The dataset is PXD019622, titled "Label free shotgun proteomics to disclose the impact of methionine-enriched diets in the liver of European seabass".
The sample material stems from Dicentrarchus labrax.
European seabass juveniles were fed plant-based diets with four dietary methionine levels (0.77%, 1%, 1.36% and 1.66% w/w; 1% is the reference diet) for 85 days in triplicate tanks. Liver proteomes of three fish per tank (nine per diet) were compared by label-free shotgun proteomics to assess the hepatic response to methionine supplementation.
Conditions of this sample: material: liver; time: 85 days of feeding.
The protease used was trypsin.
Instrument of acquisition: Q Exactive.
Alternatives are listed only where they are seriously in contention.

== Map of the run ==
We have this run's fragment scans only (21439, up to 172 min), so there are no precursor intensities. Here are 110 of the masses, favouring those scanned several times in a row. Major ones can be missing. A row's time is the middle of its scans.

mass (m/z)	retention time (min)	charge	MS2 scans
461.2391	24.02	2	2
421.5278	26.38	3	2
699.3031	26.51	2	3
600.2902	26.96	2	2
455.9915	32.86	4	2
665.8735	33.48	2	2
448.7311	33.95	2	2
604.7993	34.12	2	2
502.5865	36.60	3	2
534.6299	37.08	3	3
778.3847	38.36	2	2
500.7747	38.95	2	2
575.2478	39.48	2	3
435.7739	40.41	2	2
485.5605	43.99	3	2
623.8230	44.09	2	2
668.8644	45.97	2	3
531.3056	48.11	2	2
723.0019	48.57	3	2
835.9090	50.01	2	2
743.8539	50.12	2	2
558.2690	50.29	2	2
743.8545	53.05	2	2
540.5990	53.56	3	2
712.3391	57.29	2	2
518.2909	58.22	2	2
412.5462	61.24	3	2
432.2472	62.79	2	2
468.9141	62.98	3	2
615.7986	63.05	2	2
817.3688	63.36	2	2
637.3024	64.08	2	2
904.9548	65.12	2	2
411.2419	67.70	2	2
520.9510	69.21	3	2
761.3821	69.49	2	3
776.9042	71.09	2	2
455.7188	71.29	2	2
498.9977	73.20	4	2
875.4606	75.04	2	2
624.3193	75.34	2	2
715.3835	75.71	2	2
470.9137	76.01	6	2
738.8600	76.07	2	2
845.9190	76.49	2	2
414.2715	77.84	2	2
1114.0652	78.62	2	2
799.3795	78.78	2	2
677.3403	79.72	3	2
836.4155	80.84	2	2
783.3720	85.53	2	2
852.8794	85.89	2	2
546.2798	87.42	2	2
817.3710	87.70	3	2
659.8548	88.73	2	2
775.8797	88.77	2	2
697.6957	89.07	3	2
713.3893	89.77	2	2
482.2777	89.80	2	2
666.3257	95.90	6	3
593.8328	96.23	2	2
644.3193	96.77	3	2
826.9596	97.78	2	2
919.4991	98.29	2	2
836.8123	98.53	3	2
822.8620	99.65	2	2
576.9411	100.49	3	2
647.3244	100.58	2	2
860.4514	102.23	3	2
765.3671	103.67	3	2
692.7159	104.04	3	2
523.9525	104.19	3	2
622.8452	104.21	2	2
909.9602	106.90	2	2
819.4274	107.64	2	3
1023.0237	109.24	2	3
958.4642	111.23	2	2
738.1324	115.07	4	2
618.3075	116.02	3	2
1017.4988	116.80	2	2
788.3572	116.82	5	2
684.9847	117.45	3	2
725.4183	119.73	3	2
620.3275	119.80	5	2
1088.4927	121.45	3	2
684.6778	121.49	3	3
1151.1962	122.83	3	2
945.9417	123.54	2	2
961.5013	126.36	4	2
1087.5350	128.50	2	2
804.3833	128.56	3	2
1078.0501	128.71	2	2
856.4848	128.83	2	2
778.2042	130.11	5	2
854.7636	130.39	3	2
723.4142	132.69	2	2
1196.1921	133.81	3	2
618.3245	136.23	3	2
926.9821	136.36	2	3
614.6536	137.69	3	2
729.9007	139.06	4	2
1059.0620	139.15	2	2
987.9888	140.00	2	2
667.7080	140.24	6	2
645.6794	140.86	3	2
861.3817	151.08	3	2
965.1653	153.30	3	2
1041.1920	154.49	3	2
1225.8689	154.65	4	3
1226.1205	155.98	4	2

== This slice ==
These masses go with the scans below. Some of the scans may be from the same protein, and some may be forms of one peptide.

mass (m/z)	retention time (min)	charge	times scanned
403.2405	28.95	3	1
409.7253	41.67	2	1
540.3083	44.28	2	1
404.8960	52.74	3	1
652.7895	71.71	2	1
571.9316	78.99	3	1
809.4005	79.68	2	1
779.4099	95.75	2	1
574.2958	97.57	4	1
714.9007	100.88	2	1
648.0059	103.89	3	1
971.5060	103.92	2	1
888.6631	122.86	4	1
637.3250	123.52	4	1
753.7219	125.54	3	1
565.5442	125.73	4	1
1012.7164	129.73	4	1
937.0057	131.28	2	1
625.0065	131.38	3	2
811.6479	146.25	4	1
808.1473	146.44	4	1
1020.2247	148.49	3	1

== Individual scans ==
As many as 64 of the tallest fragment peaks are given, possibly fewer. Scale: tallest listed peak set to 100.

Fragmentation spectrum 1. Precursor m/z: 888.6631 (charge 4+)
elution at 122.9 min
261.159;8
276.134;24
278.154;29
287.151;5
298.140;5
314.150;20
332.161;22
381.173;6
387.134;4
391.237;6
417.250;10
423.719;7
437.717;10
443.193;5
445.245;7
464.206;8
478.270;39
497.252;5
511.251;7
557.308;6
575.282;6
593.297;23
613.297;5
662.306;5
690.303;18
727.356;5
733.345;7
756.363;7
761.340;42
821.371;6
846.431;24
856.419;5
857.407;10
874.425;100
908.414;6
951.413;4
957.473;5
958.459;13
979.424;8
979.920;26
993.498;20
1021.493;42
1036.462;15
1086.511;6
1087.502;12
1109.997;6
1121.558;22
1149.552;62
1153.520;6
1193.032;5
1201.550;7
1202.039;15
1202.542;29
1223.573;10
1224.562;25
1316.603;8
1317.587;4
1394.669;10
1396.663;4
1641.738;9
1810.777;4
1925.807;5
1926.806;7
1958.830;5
Call: unassigned

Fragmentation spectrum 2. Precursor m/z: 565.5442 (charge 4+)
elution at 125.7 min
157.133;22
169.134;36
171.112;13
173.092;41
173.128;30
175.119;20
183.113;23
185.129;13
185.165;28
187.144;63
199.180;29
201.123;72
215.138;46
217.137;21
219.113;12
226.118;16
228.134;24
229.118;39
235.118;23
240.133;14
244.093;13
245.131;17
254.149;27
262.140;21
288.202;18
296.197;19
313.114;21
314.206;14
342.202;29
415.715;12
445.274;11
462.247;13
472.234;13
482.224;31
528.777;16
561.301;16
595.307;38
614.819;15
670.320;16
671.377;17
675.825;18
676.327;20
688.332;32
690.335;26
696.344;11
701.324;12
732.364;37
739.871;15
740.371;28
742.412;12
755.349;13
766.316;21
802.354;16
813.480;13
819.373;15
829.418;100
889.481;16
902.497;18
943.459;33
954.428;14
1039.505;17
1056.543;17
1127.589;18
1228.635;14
Call: LMNESLMLVTALNPHIGYDK - high
Source protein: Fumarate hydratase, mitochondrial (fh, A0A8P4K5Y6)
Interpreted peaks: 262.140 = y2, 482.224 = y4, 595.307 = y5, 732.364 = y6, 829.418 = y7, 943.459 = y8, 472.234 = y8++, 1056.543 = y9, 528.777 = y9++, 1127.589 = y10, 1228.635 = y11, 614.819 = y11++, 245.131 = b2, 688.332 = b6, 819.373 = b7, 670.320 = b6-H2O, 802.354 = b7-NH3, 217.137 = a2, 296.197 = internal-LVT-H2O, 314.206 = internal-LVT, 462.247 = internal-LNPH

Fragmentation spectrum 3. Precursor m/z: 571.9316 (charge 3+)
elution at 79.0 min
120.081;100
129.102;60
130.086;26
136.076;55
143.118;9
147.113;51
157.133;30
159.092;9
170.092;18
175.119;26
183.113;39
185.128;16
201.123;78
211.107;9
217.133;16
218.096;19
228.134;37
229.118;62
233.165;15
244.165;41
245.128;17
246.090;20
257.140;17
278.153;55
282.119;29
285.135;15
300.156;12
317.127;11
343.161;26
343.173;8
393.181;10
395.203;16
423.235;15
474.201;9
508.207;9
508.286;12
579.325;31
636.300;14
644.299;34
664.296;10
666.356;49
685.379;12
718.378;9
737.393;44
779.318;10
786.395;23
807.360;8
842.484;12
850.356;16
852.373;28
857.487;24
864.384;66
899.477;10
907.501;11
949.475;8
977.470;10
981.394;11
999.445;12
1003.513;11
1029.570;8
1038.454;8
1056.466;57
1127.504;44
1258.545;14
Call: IDINMAGFSEKDDMK - high
Source protein: Plastin-3 (A0A8C4IJ89)
Interpreted peaks: 147.113 = y1, 278.153 = y2, 393.181 = y3, 508.207 = y4, 636.300 = y5, 852.373 = y7, 999.445 = y8, 1056.466 = y9, 1127.504 = y10, 1258.545 = y11, 229.118 = b2, 129.102 = y1-H2O, 130.086 = y1-NH3, 246.090 = y4-NH3++, 1038.454 = y9-H2O, 211.107 = b2-H2O, 201.123 = a2, 317.127 = internal-NMA, 343.161 = internal-DIN, 474.201 = internal-DINM, 120.081 = immonium F

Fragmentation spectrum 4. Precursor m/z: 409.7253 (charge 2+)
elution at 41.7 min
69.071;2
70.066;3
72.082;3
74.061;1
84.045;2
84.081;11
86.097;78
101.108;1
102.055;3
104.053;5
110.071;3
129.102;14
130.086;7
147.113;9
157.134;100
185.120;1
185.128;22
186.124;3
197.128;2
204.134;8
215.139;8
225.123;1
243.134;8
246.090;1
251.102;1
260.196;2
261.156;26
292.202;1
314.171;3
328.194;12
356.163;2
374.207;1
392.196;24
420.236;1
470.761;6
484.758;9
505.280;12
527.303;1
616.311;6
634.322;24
Call: AIEIMGGK - high
Source protein: Fumarate hydratase, mitochondrial (fh, A0A8P4K5Y6)
Interpreted peaks: 147.113 = y1, 204.134 = y2, 261.156 = y3, 392.196 = y4, 505.280 = y5, 634.322 = y6, 374.207 = y7++, 185.128 = b2, 314.171 = b3, 129.102 = y1-H2O, 130.086 = y1-NH3, 186.124 = y2-H2O, 616.311 = y6-H2O, 157.134 = a2, 215.139 = internal-IE-CO, 225.123 = internal-IE-H2O, 243.134 = internal-IE, 246.090 = internal-MGG, 84.045 = immonium E-H2O, 84.081 = immonium K-NH3, 86.097 = immonium L/I, 101.108 = immonium K, 102.055 = immonium E, 104.053 = immonium M

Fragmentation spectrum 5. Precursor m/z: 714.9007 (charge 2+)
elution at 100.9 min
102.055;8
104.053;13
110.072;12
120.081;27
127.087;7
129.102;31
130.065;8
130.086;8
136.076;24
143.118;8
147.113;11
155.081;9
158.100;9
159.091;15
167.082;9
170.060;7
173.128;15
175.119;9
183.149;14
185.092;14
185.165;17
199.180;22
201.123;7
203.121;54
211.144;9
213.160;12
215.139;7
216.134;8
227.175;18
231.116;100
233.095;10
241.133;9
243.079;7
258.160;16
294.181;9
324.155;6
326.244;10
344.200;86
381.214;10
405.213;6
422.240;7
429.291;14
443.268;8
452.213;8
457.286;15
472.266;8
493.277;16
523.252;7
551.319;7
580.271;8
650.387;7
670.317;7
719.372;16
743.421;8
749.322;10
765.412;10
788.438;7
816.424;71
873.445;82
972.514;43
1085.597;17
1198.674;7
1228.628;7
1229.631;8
Call: MVIIVGPPEAQFK - high
Source protein: Insulin-like growth factor 2 mRNA binding protein 3 (igf2bp3, A0A8C4EHL6)
Interpreted peaks: 147.113 = y1, 294.181 = y2, 422.240 = y3, 493.277 = y4, 719.372 = y6, 816.424 = y7, 873.445 = y8, 972.514 = y9, 1085.597 = y10, 1198.674 = y11, 231.116 = b2, 344.200 = b3, 457.286 = b4, 129.102 = y1-H2O, 130.086 = y1-NH3, 405.213 = y3-NH3, 203.121 = a2, 429.291 = a4, 127.087 = internal-GP-CO, 155.081 = internal-GP, 185.165 = internal-VI-CO, 199.180 = internal-II-CO, 213.160 = internal-VI, 227.175 = internal-II, 324.155 = internal-PPE, 326.244 = internal-VII, 523.252 = internal-PPEAQ, 670.317 = internal-PPEAQF, 102.055 = immonium E, 104.053 = immonium M, 120.081 = immonium F

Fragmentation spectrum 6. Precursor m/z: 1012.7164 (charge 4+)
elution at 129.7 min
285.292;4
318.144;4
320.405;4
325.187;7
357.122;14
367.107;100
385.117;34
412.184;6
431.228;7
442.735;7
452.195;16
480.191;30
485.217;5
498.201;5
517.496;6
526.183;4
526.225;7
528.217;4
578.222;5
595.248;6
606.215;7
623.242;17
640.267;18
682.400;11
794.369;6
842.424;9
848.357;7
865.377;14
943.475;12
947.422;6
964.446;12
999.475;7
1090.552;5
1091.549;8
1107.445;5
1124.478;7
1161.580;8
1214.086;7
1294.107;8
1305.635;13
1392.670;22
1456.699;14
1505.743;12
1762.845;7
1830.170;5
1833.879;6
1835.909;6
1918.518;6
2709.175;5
Call: C(pyrocam)PGSLPEGQNNPQVC(cam)PYGLYAEQLSGSAFTC(cam)PRPANK - very low
Source protein: Homogentisate 1,2-dioxygenase (HGD, E6ZIJ5), if the peptide is right
Interpreted peaks: 682.400 = y6, 842.424 = y7, 943.475 = y8, 1090.552 = y9, 1161.580 = y10, 1305.635 = y12, 1392.670 = y13, 1505.743 = y14, 1762.845 = y16, 1833.879 = y17, 1214.086 = y22++, 1294.107 = y23++, 385.117 = b4, 498.201 = b5, 595.248 = b6, 367.107 = b4-H2O, 480.191 = b5-H2O, 357.122 = a4, 318.144 = internal-PYG, 325.187 = internal-PQV, 412.184 = internal-PEGQ, 431.228 = internal-PYGL, 485.217 = internal-PQVC(cam), 526.225 = internal-PEGQN, 640.267 = internal-PEGQNN

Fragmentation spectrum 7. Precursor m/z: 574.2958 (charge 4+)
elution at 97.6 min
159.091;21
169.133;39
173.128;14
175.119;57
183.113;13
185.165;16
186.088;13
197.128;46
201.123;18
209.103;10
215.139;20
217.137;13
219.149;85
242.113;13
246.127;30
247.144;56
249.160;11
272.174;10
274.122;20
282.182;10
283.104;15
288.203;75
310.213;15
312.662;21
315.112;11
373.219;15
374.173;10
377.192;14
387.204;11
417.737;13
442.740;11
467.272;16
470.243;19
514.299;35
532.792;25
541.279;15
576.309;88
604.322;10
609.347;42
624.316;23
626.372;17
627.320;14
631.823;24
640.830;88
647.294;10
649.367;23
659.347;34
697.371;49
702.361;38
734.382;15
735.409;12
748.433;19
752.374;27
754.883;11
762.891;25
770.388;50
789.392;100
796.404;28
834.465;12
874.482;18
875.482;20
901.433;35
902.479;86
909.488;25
Call: PVIC(cam)ATQMLESMVAHPRPTR - high
Source protein: Pyruvate kinase (pklr, A0A8C4GJQ6)
Interpreted peaks: 175.119 = y1, 373.219 = y3, 626.372 = y5, 834.465 = y7, 417.737 = y7++, 467.272 = y8++, 532.792 = y9++, 576.309 = y10++, 640.830 = y11++, 697.371 = y12++, 762.891 = y13++, 197.128 = b2, 310.213 = b3, 470.243 = b4, 541.279 = b5, 770.388 = b7, 901.433 = b8, 609.347 = y5-NH3, 631.823 = y11-H2O++, 624.316 = b6-H2O, 752.374 = b7-H2O, 169.133 = a2, 209.103 = internal-AH, 246.127 = internal-IC(cam)-CO, 274.122 = internal-IC(cam), 374.173 = internal-MLE

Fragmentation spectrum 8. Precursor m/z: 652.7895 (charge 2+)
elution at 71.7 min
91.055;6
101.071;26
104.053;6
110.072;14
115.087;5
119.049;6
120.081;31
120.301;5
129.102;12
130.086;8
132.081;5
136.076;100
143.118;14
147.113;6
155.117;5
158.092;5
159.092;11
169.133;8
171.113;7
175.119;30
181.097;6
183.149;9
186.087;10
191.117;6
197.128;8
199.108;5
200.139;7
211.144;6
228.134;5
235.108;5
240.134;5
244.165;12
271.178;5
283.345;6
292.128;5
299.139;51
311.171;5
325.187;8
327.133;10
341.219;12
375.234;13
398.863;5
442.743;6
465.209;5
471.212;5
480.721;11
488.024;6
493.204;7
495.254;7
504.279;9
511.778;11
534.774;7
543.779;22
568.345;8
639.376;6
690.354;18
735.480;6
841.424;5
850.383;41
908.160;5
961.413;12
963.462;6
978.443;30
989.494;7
Call: YYQC(cam)WESLR - high
Source protein: Homogentisate 1,2-dioxygenase (HGD, E6ZIJ5)
Interpreted peaks: 175.119 = y1, 375.234 = y3, 504.279 = y4, 690.354 = y5, 850.383 = y6, 978.443 = y7, 327.133 = b2, 158.092 = y1-NH3, 271.178 = y2-NH3, 961.413 = y7-NH3, 480.721 = y7-H2O++, 299.139 = a2, 292.128 = internal-YQ, 101.071 = immonium Q, 136.076 = immonium Y, 159.092 = immonium W

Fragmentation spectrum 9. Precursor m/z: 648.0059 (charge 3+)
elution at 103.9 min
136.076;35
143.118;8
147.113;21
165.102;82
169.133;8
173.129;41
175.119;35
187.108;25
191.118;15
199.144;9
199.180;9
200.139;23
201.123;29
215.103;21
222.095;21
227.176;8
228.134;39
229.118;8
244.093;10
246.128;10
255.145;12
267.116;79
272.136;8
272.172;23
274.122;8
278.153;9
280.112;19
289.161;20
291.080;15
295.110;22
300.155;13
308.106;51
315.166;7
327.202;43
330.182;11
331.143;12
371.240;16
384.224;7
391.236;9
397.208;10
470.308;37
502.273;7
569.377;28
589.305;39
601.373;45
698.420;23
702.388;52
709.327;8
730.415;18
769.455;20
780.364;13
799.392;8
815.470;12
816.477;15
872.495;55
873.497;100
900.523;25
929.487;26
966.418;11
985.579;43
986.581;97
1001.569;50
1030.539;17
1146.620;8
Call: TVNELQNLTC(cam)AEVVVPR - high
Source protein: Insulin-like growth factor 2 mRNA binding protein 3 (igf2bp3, A0A8C4EHL6)
Interpreted peaks: 175.119 = y1, 272.172 = y2, 371.240 = y3, 470.308 = y4, 569.377 = y5, 698.420 = y6, 769.455 = y7, 929.487 = y8, 1030.539 = y9, 201.123 = b2, 315.166 = b3, 799.392 = b7, 255.145 = y2-NH3, 173.129 = a2, 300.155 = internal-AEV

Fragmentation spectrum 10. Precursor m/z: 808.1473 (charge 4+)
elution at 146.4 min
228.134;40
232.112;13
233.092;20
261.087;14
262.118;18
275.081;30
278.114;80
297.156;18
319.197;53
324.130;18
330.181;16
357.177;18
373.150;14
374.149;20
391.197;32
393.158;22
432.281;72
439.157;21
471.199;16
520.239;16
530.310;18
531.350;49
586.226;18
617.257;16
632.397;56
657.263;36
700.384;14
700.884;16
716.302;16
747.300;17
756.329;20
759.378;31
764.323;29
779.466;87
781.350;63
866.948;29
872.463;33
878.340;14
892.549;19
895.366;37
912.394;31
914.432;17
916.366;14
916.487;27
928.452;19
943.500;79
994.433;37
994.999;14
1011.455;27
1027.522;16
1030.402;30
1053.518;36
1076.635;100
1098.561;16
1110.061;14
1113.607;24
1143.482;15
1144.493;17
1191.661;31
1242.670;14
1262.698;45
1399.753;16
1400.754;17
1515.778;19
Call: YNLENFMVINC(cam)VAFDHADPSIFTVLTAK - high
Source protein: Homogentisate 1,2-dioxygenase (HGD, E6ZIJ5)
Interpreted peaks: 319.197 = y3, 432.281 = y4, 531.350 = y5, 632.397 = y6, 779.466 = y7, 892.549 = y8, 1076.635 = y10, 1191.661 = y11, 1262.698 = y12, 1399.753 = y13, 700.384 = y13++, 866.948 = y16++, 916.487 = y17++, 1053.518 = y19++, 1110.061 = y20++, 278.114 = b2, 391.197 = b3, 520.239 = b4, 781.350 = b6, 912.394 = b7, 1011.455 = b8, 530.310 = y10-NH3++, 261.087 = b2-NH3, 617.257 = b5-NH3, 764.323 = b6-NH3, 895.366 = b7-NH3, 994.433 = b8-NH3, 228.134 = internal-NL, 262.118 = internal-NF, 275.081 = internal-NC(cam), 324.130 = internal-DHA, 357.177 = internal-NLE, 374.149 = internal-NC(cam)V, 393.158 = internal-NFM, 439.157 = internal-DHAD, 471.199 = internal-AFDH, 700.884 = y13++ iso1, 1400.754 = y13 iso1

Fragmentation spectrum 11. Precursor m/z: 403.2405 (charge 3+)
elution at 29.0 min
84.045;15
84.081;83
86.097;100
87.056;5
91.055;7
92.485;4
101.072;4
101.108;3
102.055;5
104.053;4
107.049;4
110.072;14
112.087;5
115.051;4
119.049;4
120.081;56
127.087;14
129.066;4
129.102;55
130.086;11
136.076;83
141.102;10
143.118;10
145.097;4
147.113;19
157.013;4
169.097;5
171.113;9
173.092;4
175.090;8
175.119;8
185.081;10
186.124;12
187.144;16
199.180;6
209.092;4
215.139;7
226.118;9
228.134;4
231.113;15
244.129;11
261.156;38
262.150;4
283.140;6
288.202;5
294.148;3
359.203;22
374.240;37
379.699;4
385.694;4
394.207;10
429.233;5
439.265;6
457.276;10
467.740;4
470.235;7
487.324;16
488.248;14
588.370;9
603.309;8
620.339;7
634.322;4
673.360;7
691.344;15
Call: KVATGYTIINK - high
Source protein: Homogentisate 1,2-dioxygenase (HGD, E6ZIJ5)
Interpreted peaks: 147.113 = y1, 261.156 = y2, 374.240 = y3, 487.324 = y4, 588.370 = y5, 457.276 = b5, 620.339 = b6, 129.102 = y1-H2O, 130.086 = y1-NH3, 244.129 = y2-NH3, 141.102 = b3-H2O++, 439.265 = b5-H2O, 603.309 = b6-NH3, 101.108 = a1, 143.118 = internal-VA-CO, 145.097 = internal-AT-CO, 171.113 = internal-VA, 173.092 = internal-AT, 187.144 = internal-TI-CO, 215.139 = internal-TI, 228.134 = internal-IN, 84.081 = immonium K-NH3, 86.097 = immonium L/I, 87.056 = immonium N, 136.076 = immonium Y

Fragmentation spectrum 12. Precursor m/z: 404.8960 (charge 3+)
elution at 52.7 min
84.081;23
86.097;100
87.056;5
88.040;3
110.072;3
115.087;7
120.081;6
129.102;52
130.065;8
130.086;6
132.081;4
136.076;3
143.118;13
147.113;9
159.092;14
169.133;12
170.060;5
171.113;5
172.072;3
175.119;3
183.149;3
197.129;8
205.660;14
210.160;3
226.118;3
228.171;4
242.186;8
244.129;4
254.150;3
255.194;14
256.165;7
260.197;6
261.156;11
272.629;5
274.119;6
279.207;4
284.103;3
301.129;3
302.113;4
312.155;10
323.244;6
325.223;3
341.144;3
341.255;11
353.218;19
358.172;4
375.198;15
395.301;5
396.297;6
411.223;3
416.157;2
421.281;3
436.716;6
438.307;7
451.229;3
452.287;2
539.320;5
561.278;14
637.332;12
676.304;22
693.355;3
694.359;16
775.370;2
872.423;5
Call: IKVPVDWNNK - high
Source protein: Plastin-3 (A0A8C4IJ89)
Interpreted peaks: 147.113 = y1, 261.156 = y2, 375.198 = y3, 561.278 = y4, 676.304 = y5, 775.370 = y6, 872.423 = y7, 436.716 = y7++, 242.186 = b2, 341.255 = b3, 438.307 = b4, 129.102 = y1-H2O, 130.086 = y1-NH3, 244.129 = y2-NH3, 358.172 = y3-NH3, 272.629 = y4-NH3++, 323.244 = b3-H2O, 421.281 = b4-NH3, 169.133 = internal-VP-CO, 197.129 = internal-VP, 228.171 = internal-KV, 274.119 = internal-DW-CO, 301.129 = internal-WN, 302.113 = internal-DW, 312.155 = internal-PVD, 325.223 = internal-KVP, 411.223 = internal-VPVD, 416.157 = internal-DWN, 84.081 = immonium K-NH3, 86.097 = immonium L/I, 87.056 = immonium N, 88.040 = immonium D, 159.092 = immonium W

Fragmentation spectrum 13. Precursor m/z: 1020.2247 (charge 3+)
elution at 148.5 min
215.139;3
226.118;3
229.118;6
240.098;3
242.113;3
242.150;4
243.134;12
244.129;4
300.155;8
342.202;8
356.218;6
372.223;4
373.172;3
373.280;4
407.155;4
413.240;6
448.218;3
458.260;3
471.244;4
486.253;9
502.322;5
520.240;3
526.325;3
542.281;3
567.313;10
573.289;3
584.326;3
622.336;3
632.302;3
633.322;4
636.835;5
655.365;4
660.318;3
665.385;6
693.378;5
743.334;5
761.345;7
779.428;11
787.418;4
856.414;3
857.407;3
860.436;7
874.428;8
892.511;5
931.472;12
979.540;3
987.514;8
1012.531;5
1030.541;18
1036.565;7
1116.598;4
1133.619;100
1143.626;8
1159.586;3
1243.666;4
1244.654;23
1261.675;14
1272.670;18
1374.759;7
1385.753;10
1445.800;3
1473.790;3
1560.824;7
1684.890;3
Call: DKEISSSLAVLELIDAIQPGSINYELIK - high
Source protein: Plastin-3 (A0A8C4IJ89)
Interpreted peaks: 373.280 = y3, 502.322 = y4, 665.385 = y5, 779.428 = y6, 892.511 = y7, 979.540 = y8, 1036.565 = y9, 1133.619 = y10, 567.313 = y10++, 1261.675 = y11, 1374.759 = y12, 1445.800 = y13, 1560.824 = y14, 244.129 = b2, 373.172 = b3, 486.253 = b4, 573.289 = b5, 660.318 = b6, 860.436 = b8, 931.472 = b9, 1030.541 = b10, 1143.626 = b11, 1272.670 = b12, 636.835 = b12++, 1385.753 = b13, 693.378 = b13++, 1684.890 = b16, 1116.598 = y10-NH3, 1243.666 = y11-H2O, 1244.654 = y11-NH3, 622.336 = y11-H2O++, 226.118 = b2-H2O, 1012.531 = b10-H2O, 458.260 = a4, 215.139 = internal-EI-CO, 229.118 = internal-ID, 242.113 = internal-PGS, 242.150 = internal-IQ, 243.134 = internal-EI, 300.155 = internal-IDA, 342.202 = internal-VLE, 356.218 = internal-LEL, 407.155 = internal-NYE, 413.240 = internal-AVLE, 471.244 = internal-ELID, 520.240 = internal-INYE, 632.302 = internal-PGSINY

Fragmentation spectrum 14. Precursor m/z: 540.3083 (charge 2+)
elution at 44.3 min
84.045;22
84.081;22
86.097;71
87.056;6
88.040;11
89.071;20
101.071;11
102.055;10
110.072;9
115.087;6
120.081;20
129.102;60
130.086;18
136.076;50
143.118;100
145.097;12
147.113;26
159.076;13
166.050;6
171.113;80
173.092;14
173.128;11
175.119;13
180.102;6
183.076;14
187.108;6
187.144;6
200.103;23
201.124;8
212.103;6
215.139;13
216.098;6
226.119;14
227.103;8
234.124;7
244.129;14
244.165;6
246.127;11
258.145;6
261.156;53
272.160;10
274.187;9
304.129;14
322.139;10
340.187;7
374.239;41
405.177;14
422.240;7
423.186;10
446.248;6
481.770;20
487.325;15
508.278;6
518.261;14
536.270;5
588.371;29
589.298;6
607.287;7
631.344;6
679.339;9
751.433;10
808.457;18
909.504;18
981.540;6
Relative to scan 11, this peptide measures about 128.10 Da lighter. Recurring here: that scan's y1, y2, y3, y4 and y5.
Call: VATGYTIINK - high
Source protein: Homogentisate 1,2-dioxygenase (HGD, E6ZIJ5)
Interpreted peaks: 147.113 = y1, 261.156 = y2, 374.239 = y3, 487.325 = y4, 588.371 = y5, 751.433 = y6, 808.457 = y7, 909.504 = y8, 171.113 = b2, 272.160 = b3, 129.102 = y1-H2O, 130.086 = y1-NH3, 244.129 = y2-NH3, 446.248 = y8-H2O++, 481.770 = y9-H2O++, 143.118 = a2, 244.165 = a3, 145.097 = internal-AT-CO, 159.076 = internal-TG, 173.092 = internal-AT, 187.144 = internal-TI-CO, 215.139 = internal-TI, 304.129 = internal-TGY-H2O, 322.139 = internal-TGY, 423.186 = internal-TGYT, 84.081 = immonium K-NH3, 86.097 = immonium L/I, 87.056 = immonium N, 136.076 = immonium Y

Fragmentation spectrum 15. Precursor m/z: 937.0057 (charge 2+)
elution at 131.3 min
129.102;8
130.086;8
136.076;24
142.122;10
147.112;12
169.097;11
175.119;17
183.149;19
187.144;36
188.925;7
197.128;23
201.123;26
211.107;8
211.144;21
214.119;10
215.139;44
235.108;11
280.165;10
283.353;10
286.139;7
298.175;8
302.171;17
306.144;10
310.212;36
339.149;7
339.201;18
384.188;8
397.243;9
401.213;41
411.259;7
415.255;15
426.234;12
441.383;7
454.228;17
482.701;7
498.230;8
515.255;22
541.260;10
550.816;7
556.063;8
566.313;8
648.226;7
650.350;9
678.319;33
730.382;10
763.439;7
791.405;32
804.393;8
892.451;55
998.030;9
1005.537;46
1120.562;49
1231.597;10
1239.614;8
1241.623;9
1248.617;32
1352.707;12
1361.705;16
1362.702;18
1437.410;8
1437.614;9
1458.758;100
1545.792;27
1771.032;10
Call: ITISPLQDLTLYNPER - high
Source protein: Insulin-like growth factor 2 mRNA binding protein 3 (igf2bp3, A0A8C4EHL6)
Interpreted peaks: 175.119 = y1, 401.213 = y3, 515.255 = y4, 678.319 = y5, 791.405 = y6, 892.451 = y7, 1005.537 = y8, 1120.562 = y9, 1248.617 = y10, 1361.705 = y11, 1458.758 = y12, 1545.792 = y13, 215.139 = b2, 415.255 = b4, 384.188 = y3-NH3, 498.230 = y4-NH3, 1231.597 = y10-NH3, 197.128 = b2-H2O, 310.212 = b3-H2O, 397.243 = b4-H2O, 187.144 = a2, 183.149 = internal-PL-CO, 201.123 = internal-IS, 211.144 = internal-PL, 280.165 = internal-ISP-H2O, 298.175 = internal-ISP, 302.171 = internal-TIS, 339.201 = internal-PLQ, 411.259 = internal-ISPL, 426.234 = internal-SPLQ, 454.228 = internal-PLQD, 136.076 = immonium Y, 1362.702 = y11 iso1

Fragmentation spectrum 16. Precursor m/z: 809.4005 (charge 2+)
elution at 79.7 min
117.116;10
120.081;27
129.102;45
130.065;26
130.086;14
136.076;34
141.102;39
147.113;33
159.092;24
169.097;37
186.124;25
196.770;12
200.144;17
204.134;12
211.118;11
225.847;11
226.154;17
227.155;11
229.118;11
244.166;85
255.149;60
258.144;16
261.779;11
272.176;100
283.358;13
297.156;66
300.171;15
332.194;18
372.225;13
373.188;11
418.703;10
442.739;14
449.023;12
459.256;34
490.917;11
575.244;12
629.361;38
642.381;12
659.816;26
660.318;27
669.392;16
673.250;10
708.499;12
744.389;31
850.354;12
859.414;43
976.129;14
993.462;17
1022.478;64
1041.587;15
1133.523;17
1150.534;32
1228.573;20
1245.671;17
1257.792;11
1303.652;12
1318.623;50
Call: WLPAQYDDGISQPK - high
Source protein: Myeloid-specific peroxidase (mpx, A0A8C4GX97)
Interpreted peaks: 147.113 = y1, 244.166 = y2, 372.225 = y3, 459.256 = y4, 629.361 = y6, 744.389 = y7, 859.414 = y8, 1022.478 = y9, 1150.534 = y10, 1318.623 = y12, 659.816 = y12++, 300.171 = b2, 129.102 = y1-H2O, 130.086 = y1-NH3, 226.154 = y2-H2O, 1228.573 = b11-H2O, 272.176 = a2, 141.102 = internal-PA-CO, 169.097 = internal-PA, 258.144 = internal-GIS, 297.156 = internal-PAQ, 575.244 = internal-PAQYD, 136.076 = immonium Y, 159.092 = immonium W, 660.318 = y12++ iso1

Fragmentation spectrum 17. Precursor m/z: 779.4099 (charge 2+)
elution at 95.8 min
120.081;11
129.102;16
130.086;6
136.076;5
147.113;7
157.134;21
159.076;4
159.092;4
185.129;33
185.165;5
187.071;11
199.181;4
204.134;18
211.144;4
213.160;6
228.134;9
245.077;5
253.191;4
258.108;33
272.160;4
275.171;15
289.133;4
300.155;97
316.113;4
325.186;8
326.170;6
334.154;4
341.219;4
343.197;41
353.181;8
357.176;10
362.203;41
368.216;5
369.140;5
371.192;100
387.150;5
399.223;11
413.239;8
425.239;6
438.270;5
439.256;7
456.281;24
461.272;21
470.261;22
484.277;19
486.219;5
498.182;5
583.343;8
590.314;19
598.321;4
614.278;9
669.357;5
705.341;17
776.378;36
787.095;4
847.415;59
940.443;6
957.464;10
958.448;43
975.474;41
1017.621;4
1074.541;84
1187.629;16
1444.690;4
Call: IADAIVQAADEVSAGK - high
Source protein: Fumarate hydratase, mitochondrial (fh, A0A8P4K5Y6)
Interpreted peaks: 147.113 = y1, 204.134 = y2, 275.171 = y3, 362.203 = y4, 461.272 = y5, 590.314 = y6, 705.341 = y7, 776.378 = y8, 847.415 = y9, 975.474 = y10, 1074.541 = y11, 1187.629 = y12, 185.129 = b2, 300.155 = b3, 371.192 = b4, 484.277 = b5, 583.343 = b6, 129.102 = y1-H2O, 130.086 = y1-NH3, 957.464 = y10-H2O, 958.448 = y10-NH3, 353.181 = b4-H2O, 157.134 = a2, 272.160 = a3, 343.197 = a4, 456.281 = a5, 159.076 = internal-SA, 185.165 = internal-IV-CO, 187.071 = internal-AD, 213.160 = internal-IV, 228.134 = internal-VQ, 245.077 = internal-DE, 258.108 = internal-ADA, 316.113 = internal-ADE, 341.219 = internal-IVQ, 387.150 = internal-AADE, 399.223 = internal-DAIV

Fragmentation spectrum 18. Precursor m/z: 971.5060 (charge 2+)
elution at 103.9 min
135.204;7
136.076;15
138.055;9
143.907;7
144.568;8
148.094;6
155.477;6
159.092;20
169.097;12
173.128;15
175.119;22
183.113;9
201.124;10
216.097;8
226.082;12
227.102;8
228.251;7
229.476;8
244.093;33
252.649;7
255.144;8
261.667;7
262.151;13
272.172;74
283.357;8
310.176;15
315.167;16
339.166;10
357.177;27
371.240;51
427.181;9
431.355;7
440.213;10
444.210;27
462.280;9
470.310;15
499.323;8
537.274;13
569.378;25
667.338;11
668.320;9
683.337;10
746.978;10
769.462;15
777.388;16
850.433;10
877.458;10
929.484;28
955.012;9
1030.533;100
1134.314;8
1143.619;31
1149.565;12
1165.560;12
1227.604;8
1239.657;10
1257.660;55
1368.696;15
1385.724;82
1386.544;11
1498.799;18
Same neutral mass as scan 9, at another charge and at about the same time. Recurring here: scan 9's y1, y2, y3, y4, y5, y7, y8 and y9.
Call: TVNELQNLTC(cam)AEVVVPR - high
Source protein: Insulin-like growth factor 2 mRNA binding protein 3 (igf2bp3, A0A8C4EHL6)
Interpreted peaks: 175.119 = y1, 272.172 = y2, 371.240 = y3, 470.310 = y4, 569.378 = y5, 769.462 = y7, 929.484 = y8, 1030.533 = y9, 1143.619 = y10, 1257.660 = y11, 1385.724 = y12, 1498.799 = y13, 201.124 = b2, 315.167 = b3, 444.210 = b4, 255.144 = y2-NH3, 1239.657 = y11-H2O, 1368.696 = y12-NH3, 183.113 = b2-H2O, 427.181 = b4-NH3, 667.338 = b6-H2O, 668.320 = b6-NH3, 173.128 = a2, 216.097 = internal-NE-CO, 226.082 = internal-NE-H2O, 244.093 = internal-NE, 339.166 = internal-NEL-H2O, 357.177 = internal-NEL

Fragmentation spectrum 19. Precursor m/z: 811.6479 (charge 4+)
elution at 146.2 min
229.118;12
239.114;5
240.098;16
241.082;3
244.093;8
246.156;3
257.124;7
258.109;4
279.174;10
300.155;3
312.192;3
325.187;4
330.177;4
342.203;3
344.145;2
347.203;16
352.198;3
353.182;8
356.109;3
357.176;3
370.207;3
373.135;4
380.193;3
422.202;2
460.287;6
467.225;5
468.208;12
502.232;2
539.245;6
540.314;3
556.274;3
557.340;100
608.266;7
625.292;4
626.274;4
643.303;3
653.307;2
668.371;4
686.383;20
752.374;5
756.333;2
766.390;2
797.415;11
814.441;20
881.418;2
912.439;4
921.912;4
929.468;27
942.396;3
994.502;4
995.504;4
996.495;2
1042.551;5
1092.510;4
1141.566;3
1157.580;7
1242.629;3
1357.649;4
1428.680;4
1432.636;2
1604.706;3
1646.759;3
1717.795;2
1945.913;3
Call: QQLDASMADTFLEHLC(cam)LLDIDQEPITAR - fairly high
Source protein: Pyruvate kinase (pklr, A0A8C4GJQ6)
Interpreted peaks: 246.156 = y2, 347.203 = y3, 460.287 = y4, 557.340 = y5, 279.174 = y5++, 686.383 = y6, 814.441 = y7, 929.468 = y8, 1042.551 = y9, 1157.580 = y10, 996.495 = y26+++, 257.124 = b2, 370.207 = b3, 556.274 = b5, 643.303 = b6, 330.177 = y3-NH3, 540.314 = y5-NH3, 668.371 = y6-H2O, 797.415 = y7-NH3, 912.439 = y8-NH3, 1428.680 = y25-H2O++, 239.114 = b2-H2O, 240.098 = b2-NH3, 352.198 = b3-H2O, 353.182 = b3-NH3, 467.225 = b4-H2O, 468.208 = b4-NH3, 539.245 = b5-NH3, 625.292 = b6-H2O, 626.274 = b6-NH3, 756.333 = b7-H2O, 942.396 = b9-H2O, 1432.636 = b13-H2O, 921.912 = b16-H2O++, 1092.510 = b19-H2O++, 229.118 = internal-LD, 244.093 = internal-DQ, 258.109 = internal-QE, 300.155 = internal-LDA, 312.192 = internal-PIT, 342.203 = internal-LLD, 344.145 = internal-DID, 357.176 = internal-QLD, 373.135 = internal-DQE, 380.193 = internal-LEH, 502.232 = internal-C(cam)LLD

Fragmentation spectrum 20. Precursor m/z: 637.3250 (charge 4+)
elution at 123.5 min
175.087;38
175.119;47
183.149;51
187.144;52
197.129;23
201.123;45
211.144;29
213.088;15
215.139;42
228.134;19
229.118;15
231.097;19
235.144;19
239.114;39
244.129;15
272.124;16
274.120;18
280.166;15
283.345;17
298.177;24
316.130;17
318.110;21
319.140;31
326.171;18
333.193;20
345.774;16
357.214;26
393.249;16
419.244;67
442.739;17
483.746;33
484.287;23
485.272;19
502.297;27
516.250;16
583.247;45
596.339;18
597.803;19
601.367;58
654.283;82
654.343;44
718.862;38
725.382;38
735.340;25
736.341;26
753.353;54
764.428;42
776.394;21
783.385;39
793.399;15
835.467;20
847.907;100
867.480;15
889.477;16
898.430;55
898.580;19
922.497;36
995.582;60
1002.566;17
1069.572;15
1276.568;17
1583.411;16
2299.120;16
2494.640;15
Call: THTQDAVPLSLGQEFSAYVQQVK - fairly high
Source protein: Fumarate hydratase, mitochondrial (fh, A0A8P4K5Y6)
Interpreted peaks: 502.297 = y4, 601.367 = y5, 764.428 = y6, 835.467 = y7, 922.497 = y8, 1069.572 = y9, 239.114 = b2, 583.247 = b5, 654.283 = b6, 753.353 = b7, 357.214 = y3-NH3, 484.287 = y4-H2O, 485.272 = y4-NH3, 735.340 = b7-H2O, 847.907 = b16-NH3++, 280.166 = internal-PLS-H2O, 298.177 = internal-PLS, 596.339 = internal-PLSLGQ

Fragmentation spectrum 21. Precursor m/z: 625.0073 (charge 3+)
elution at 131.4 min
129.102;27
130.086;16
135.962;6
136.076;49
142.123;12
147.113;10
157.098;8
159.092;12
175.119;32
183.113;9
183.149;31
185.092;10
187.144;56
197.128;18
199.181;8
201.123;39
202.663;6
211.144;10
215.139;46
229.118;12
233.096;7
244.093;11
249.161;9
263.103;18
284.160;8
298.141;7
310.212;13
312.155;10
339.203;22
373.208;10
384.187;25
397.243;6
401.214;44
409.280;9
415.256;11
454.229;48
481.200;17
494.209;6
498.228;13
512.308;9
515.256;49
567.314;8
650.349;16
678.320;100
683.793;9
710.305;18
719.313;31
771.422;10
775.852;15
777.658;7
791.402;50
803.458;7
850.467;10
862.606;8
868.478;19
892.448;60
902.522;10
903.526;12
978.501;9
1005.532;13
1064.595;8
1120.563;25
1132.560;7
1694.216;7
Same neutral mass as scan 15, in a different charge state and at about the same time. Recurring here: that scan's y1, y3, y4, y5, y6, y7, y8 and y9.
Call: ITISPLQDLTLYNPER - high
Source protein: Insulin-like growth factor 2 mRNA binding protein 3 (igf2bp3, A0A8C4EHL6)
Interpreted peaks: 175.119 = y1, 401.214 = y3, 515.256 = y4, 678.320 = y5, 791.402 = y6, 892.448 = y7, 1005.532 = y8, 1120.563 = y9, 215.139 = b2, 415.256 = b4, 512.308 = b5, 868.478 = b8, 384.187 = y3-NH3, 498.228 = y4-NH3, 197.128 = b2-H2O, 310.212 = b3-H2O, 397.243 = b4-H2O, 850.467 = b8-H2O, 1064.595 = b10-H2O, 187.144 = a2, 157.098 = internal-SP-CO, 183.113 = internal-IS-H2O, 183.149 = internal-PL-CO, 185.092 = internal-SP, 201.123 = internal-IS, 211.144 = internal-PL, 229.118 = internal-DL, 244.093 = internal-QD, 339.203 = internal-PLQ, 454.229 = internal-PLQD, 567.314 = internal-PLQDL, 136.076 = immonium Y

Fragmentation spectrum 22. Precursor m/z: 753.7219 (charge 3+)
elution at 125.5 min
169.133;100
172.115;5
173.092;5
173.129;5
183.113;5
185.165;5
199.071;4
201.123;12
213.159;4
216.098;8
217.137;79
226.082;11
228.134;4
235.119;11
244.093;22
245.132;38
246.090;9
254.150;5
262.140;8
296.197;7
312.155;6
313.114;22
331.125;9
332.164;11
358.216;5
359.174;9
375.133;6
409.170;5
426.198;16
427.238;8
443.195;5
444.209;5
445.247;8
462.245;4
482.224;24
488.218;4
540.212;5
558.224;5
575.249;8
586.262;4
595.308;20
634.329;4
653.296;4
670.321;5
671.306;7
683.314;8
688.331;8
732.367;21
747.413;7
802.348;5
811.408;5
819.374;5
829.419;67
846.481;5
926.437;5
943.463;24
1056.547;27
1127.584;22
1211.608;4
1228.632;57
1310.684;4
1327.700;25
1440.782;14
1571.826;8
The same neutral mass as scan 2, at another charge and at about the same time. Shared peaks include scan 2's y4, y5, y6, y7, y8, y9, y10 and y11.
Call: LMNESLMLVTALNPHIGYDK - high
Source protein: Fumarate hydratase, mitochondrial (fh, A0A8P4K5Y6)
Interpreted peaks: 262.140 = y2, 482.224 = y4, 595.308 = y5, 732.367 = y6, 829.419 = y7, 943.463 = y8, 1056.547 = y9, 1127.584 = y10, 1228.632 = y11, 1327.700 = y12, 1440.782 = y13, 1571.826 = y14, 634.329 = y17+++, 245.132 = b2, 359.174 = b3, 488.218 = b4, 575.249 = b5, 688.331 = b6, 819.374 = b7, 811.408 = y7-H2O, 926.437 = y8-NH3, 1211.608 = y11-NH3, 1310.684 = y12-NH3, 558.224 = b5-NH3, 670.321 = b6-H2O, 671.306 = b6-NH3, 802.348 = b7-NH3, 217.137 = a2, 173.092 = internal-TA, 173.129 = internal-SL-CO, 183.113 = internal-SL-H2O, 185.165 = internal-LV-CO, 201.123 = internal-SL, 213.159 = internal-LV, 216.098 = internal-NE-CO, 226.082 = internal-NE-H2O, 228.134 = internal-LN, 235.119 = internal-PH, 244.093 = internal-NE, 246.090 = internal-MN, 313.114 = internal-NES-H2O, 331.125 = internal-NES, 332.164 = internal-SLM, 358.216 = internal-LML, 375.133 = internal-MNE, 444.209 = internal-NESL, 445.247 = internal-SLML, 462.245 = internal-LNPH, 683.314 = internal-PHIGYD

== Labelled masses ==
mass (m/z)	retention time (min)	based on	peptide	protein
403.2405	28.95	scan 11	KVATGYTIINK	HGD
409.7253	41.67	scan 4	AIEIMGGK	Fumarate hydratase, mitochondrial (A0A8P4K5Y6)
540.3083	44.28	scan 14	VATGYTIINK	HGD
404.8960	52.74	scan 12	IKVPVDWNNK	Plastin-3 (A0A8C4IJ89)
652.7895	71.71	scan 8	YYQC(cam)WESLR	HGD
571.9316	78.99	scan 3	IDINMAGFSEKDDMK	Plastin-3 (A0A8C4IJ89)
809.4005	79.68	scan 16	WLPAQYDDGISQPK	mpx
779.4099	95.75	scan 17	IADAIVQAADEVSAGK	Fumarate hydratase, mitochondrial (A0A8P4K5Y6)
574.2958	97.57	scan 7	PVIC(cam)ATQMLESMVAHPRPTR	pklr
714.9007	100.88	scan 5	MVIIVGPPEAQFK	igf2bp3
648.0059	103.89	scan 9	TVNELQNLTC(cam)AEVVVPR	igf2bp3
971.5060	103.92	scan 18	TVNELQNLTC(cam)AEVVVPR	igf2bp3
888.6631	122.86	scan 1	not assigned	-
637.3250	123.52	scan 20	THTQDAVPLSLGQEFSAYVQQVK	Fumarate hydratase, mitochondrial (A0A8P4K5Y6)
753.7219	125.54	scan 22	LMNESLMLVTALNPHIGYDK	Fumarate hydratase, mitochondrial (A0A8P4K5Y6)
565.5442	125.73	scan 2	LMNESLMLVTALNPHIGYDK	Fumarate hydratase, mitochondrial (A0A8P4K5Y6)
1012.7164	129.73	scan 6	C(pyrocam)PGSLPEGQNNPQVC(cam)PYGLYAEQLSGSAFTC(cam)PRPANK (only a guess)	HGD, if the peptide is right
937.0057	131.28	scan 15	ITISPLQDLTLYNPER	igf2bp3
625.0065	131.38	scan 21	ITISPLQDLTLYNPER	igf2bp3
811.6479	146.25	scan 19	QQLDASMADTFLEHLC(cam)LLDIDQEPITAR	pklr
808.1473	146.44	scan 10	YNLENFMVINC(cam)VAFDHADPSIFTVLTAK	HGD
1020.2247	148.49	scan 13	DKEISSSLAVLELIDAIQPGSINYELIK	Plastin-3 (A0A8C4IJ89)

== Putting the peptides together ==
- Scans 2, 4, 17, 20 and 22: 4 peptides of Fumarate hydratase, mitochondrial (fh, A0A8P4K5Y6). These scans cover residues 105-120, 150-157, 223-245 and 437-456 of its 499 residues.
- Scans 3, 12 and 13: 3 peptides of Plastin-3 (A0A8C4IJ89). These scans cover residues 327-341, 442-451 and 552-579 of its 636 residues.
- Scans 5, 9, 15, 18 and 21: 3 peptides of Insulin-like growth factor 2 mRNA binding protein 3 (igf2bp3, A0A8C4EHL6). These scans cover residues 309-324, 479-491 and 535-551 of its 606 residues.
- Scans 7 and 19: 2 peptides of Pyruvate kinase (pklr, A0A8C4GJQ6). These scans cover residues 61-88 and 369-388 of its 577 residues.
- Scans 8, 10, 11 and 14: 4 peptides of Homogentisate 1,2-dioxygenase (HGD, E6ZIJ5). These scans cover residues 238-248, 277-304 and 423-431 of its 443 residues. Scan 6 may belong here too.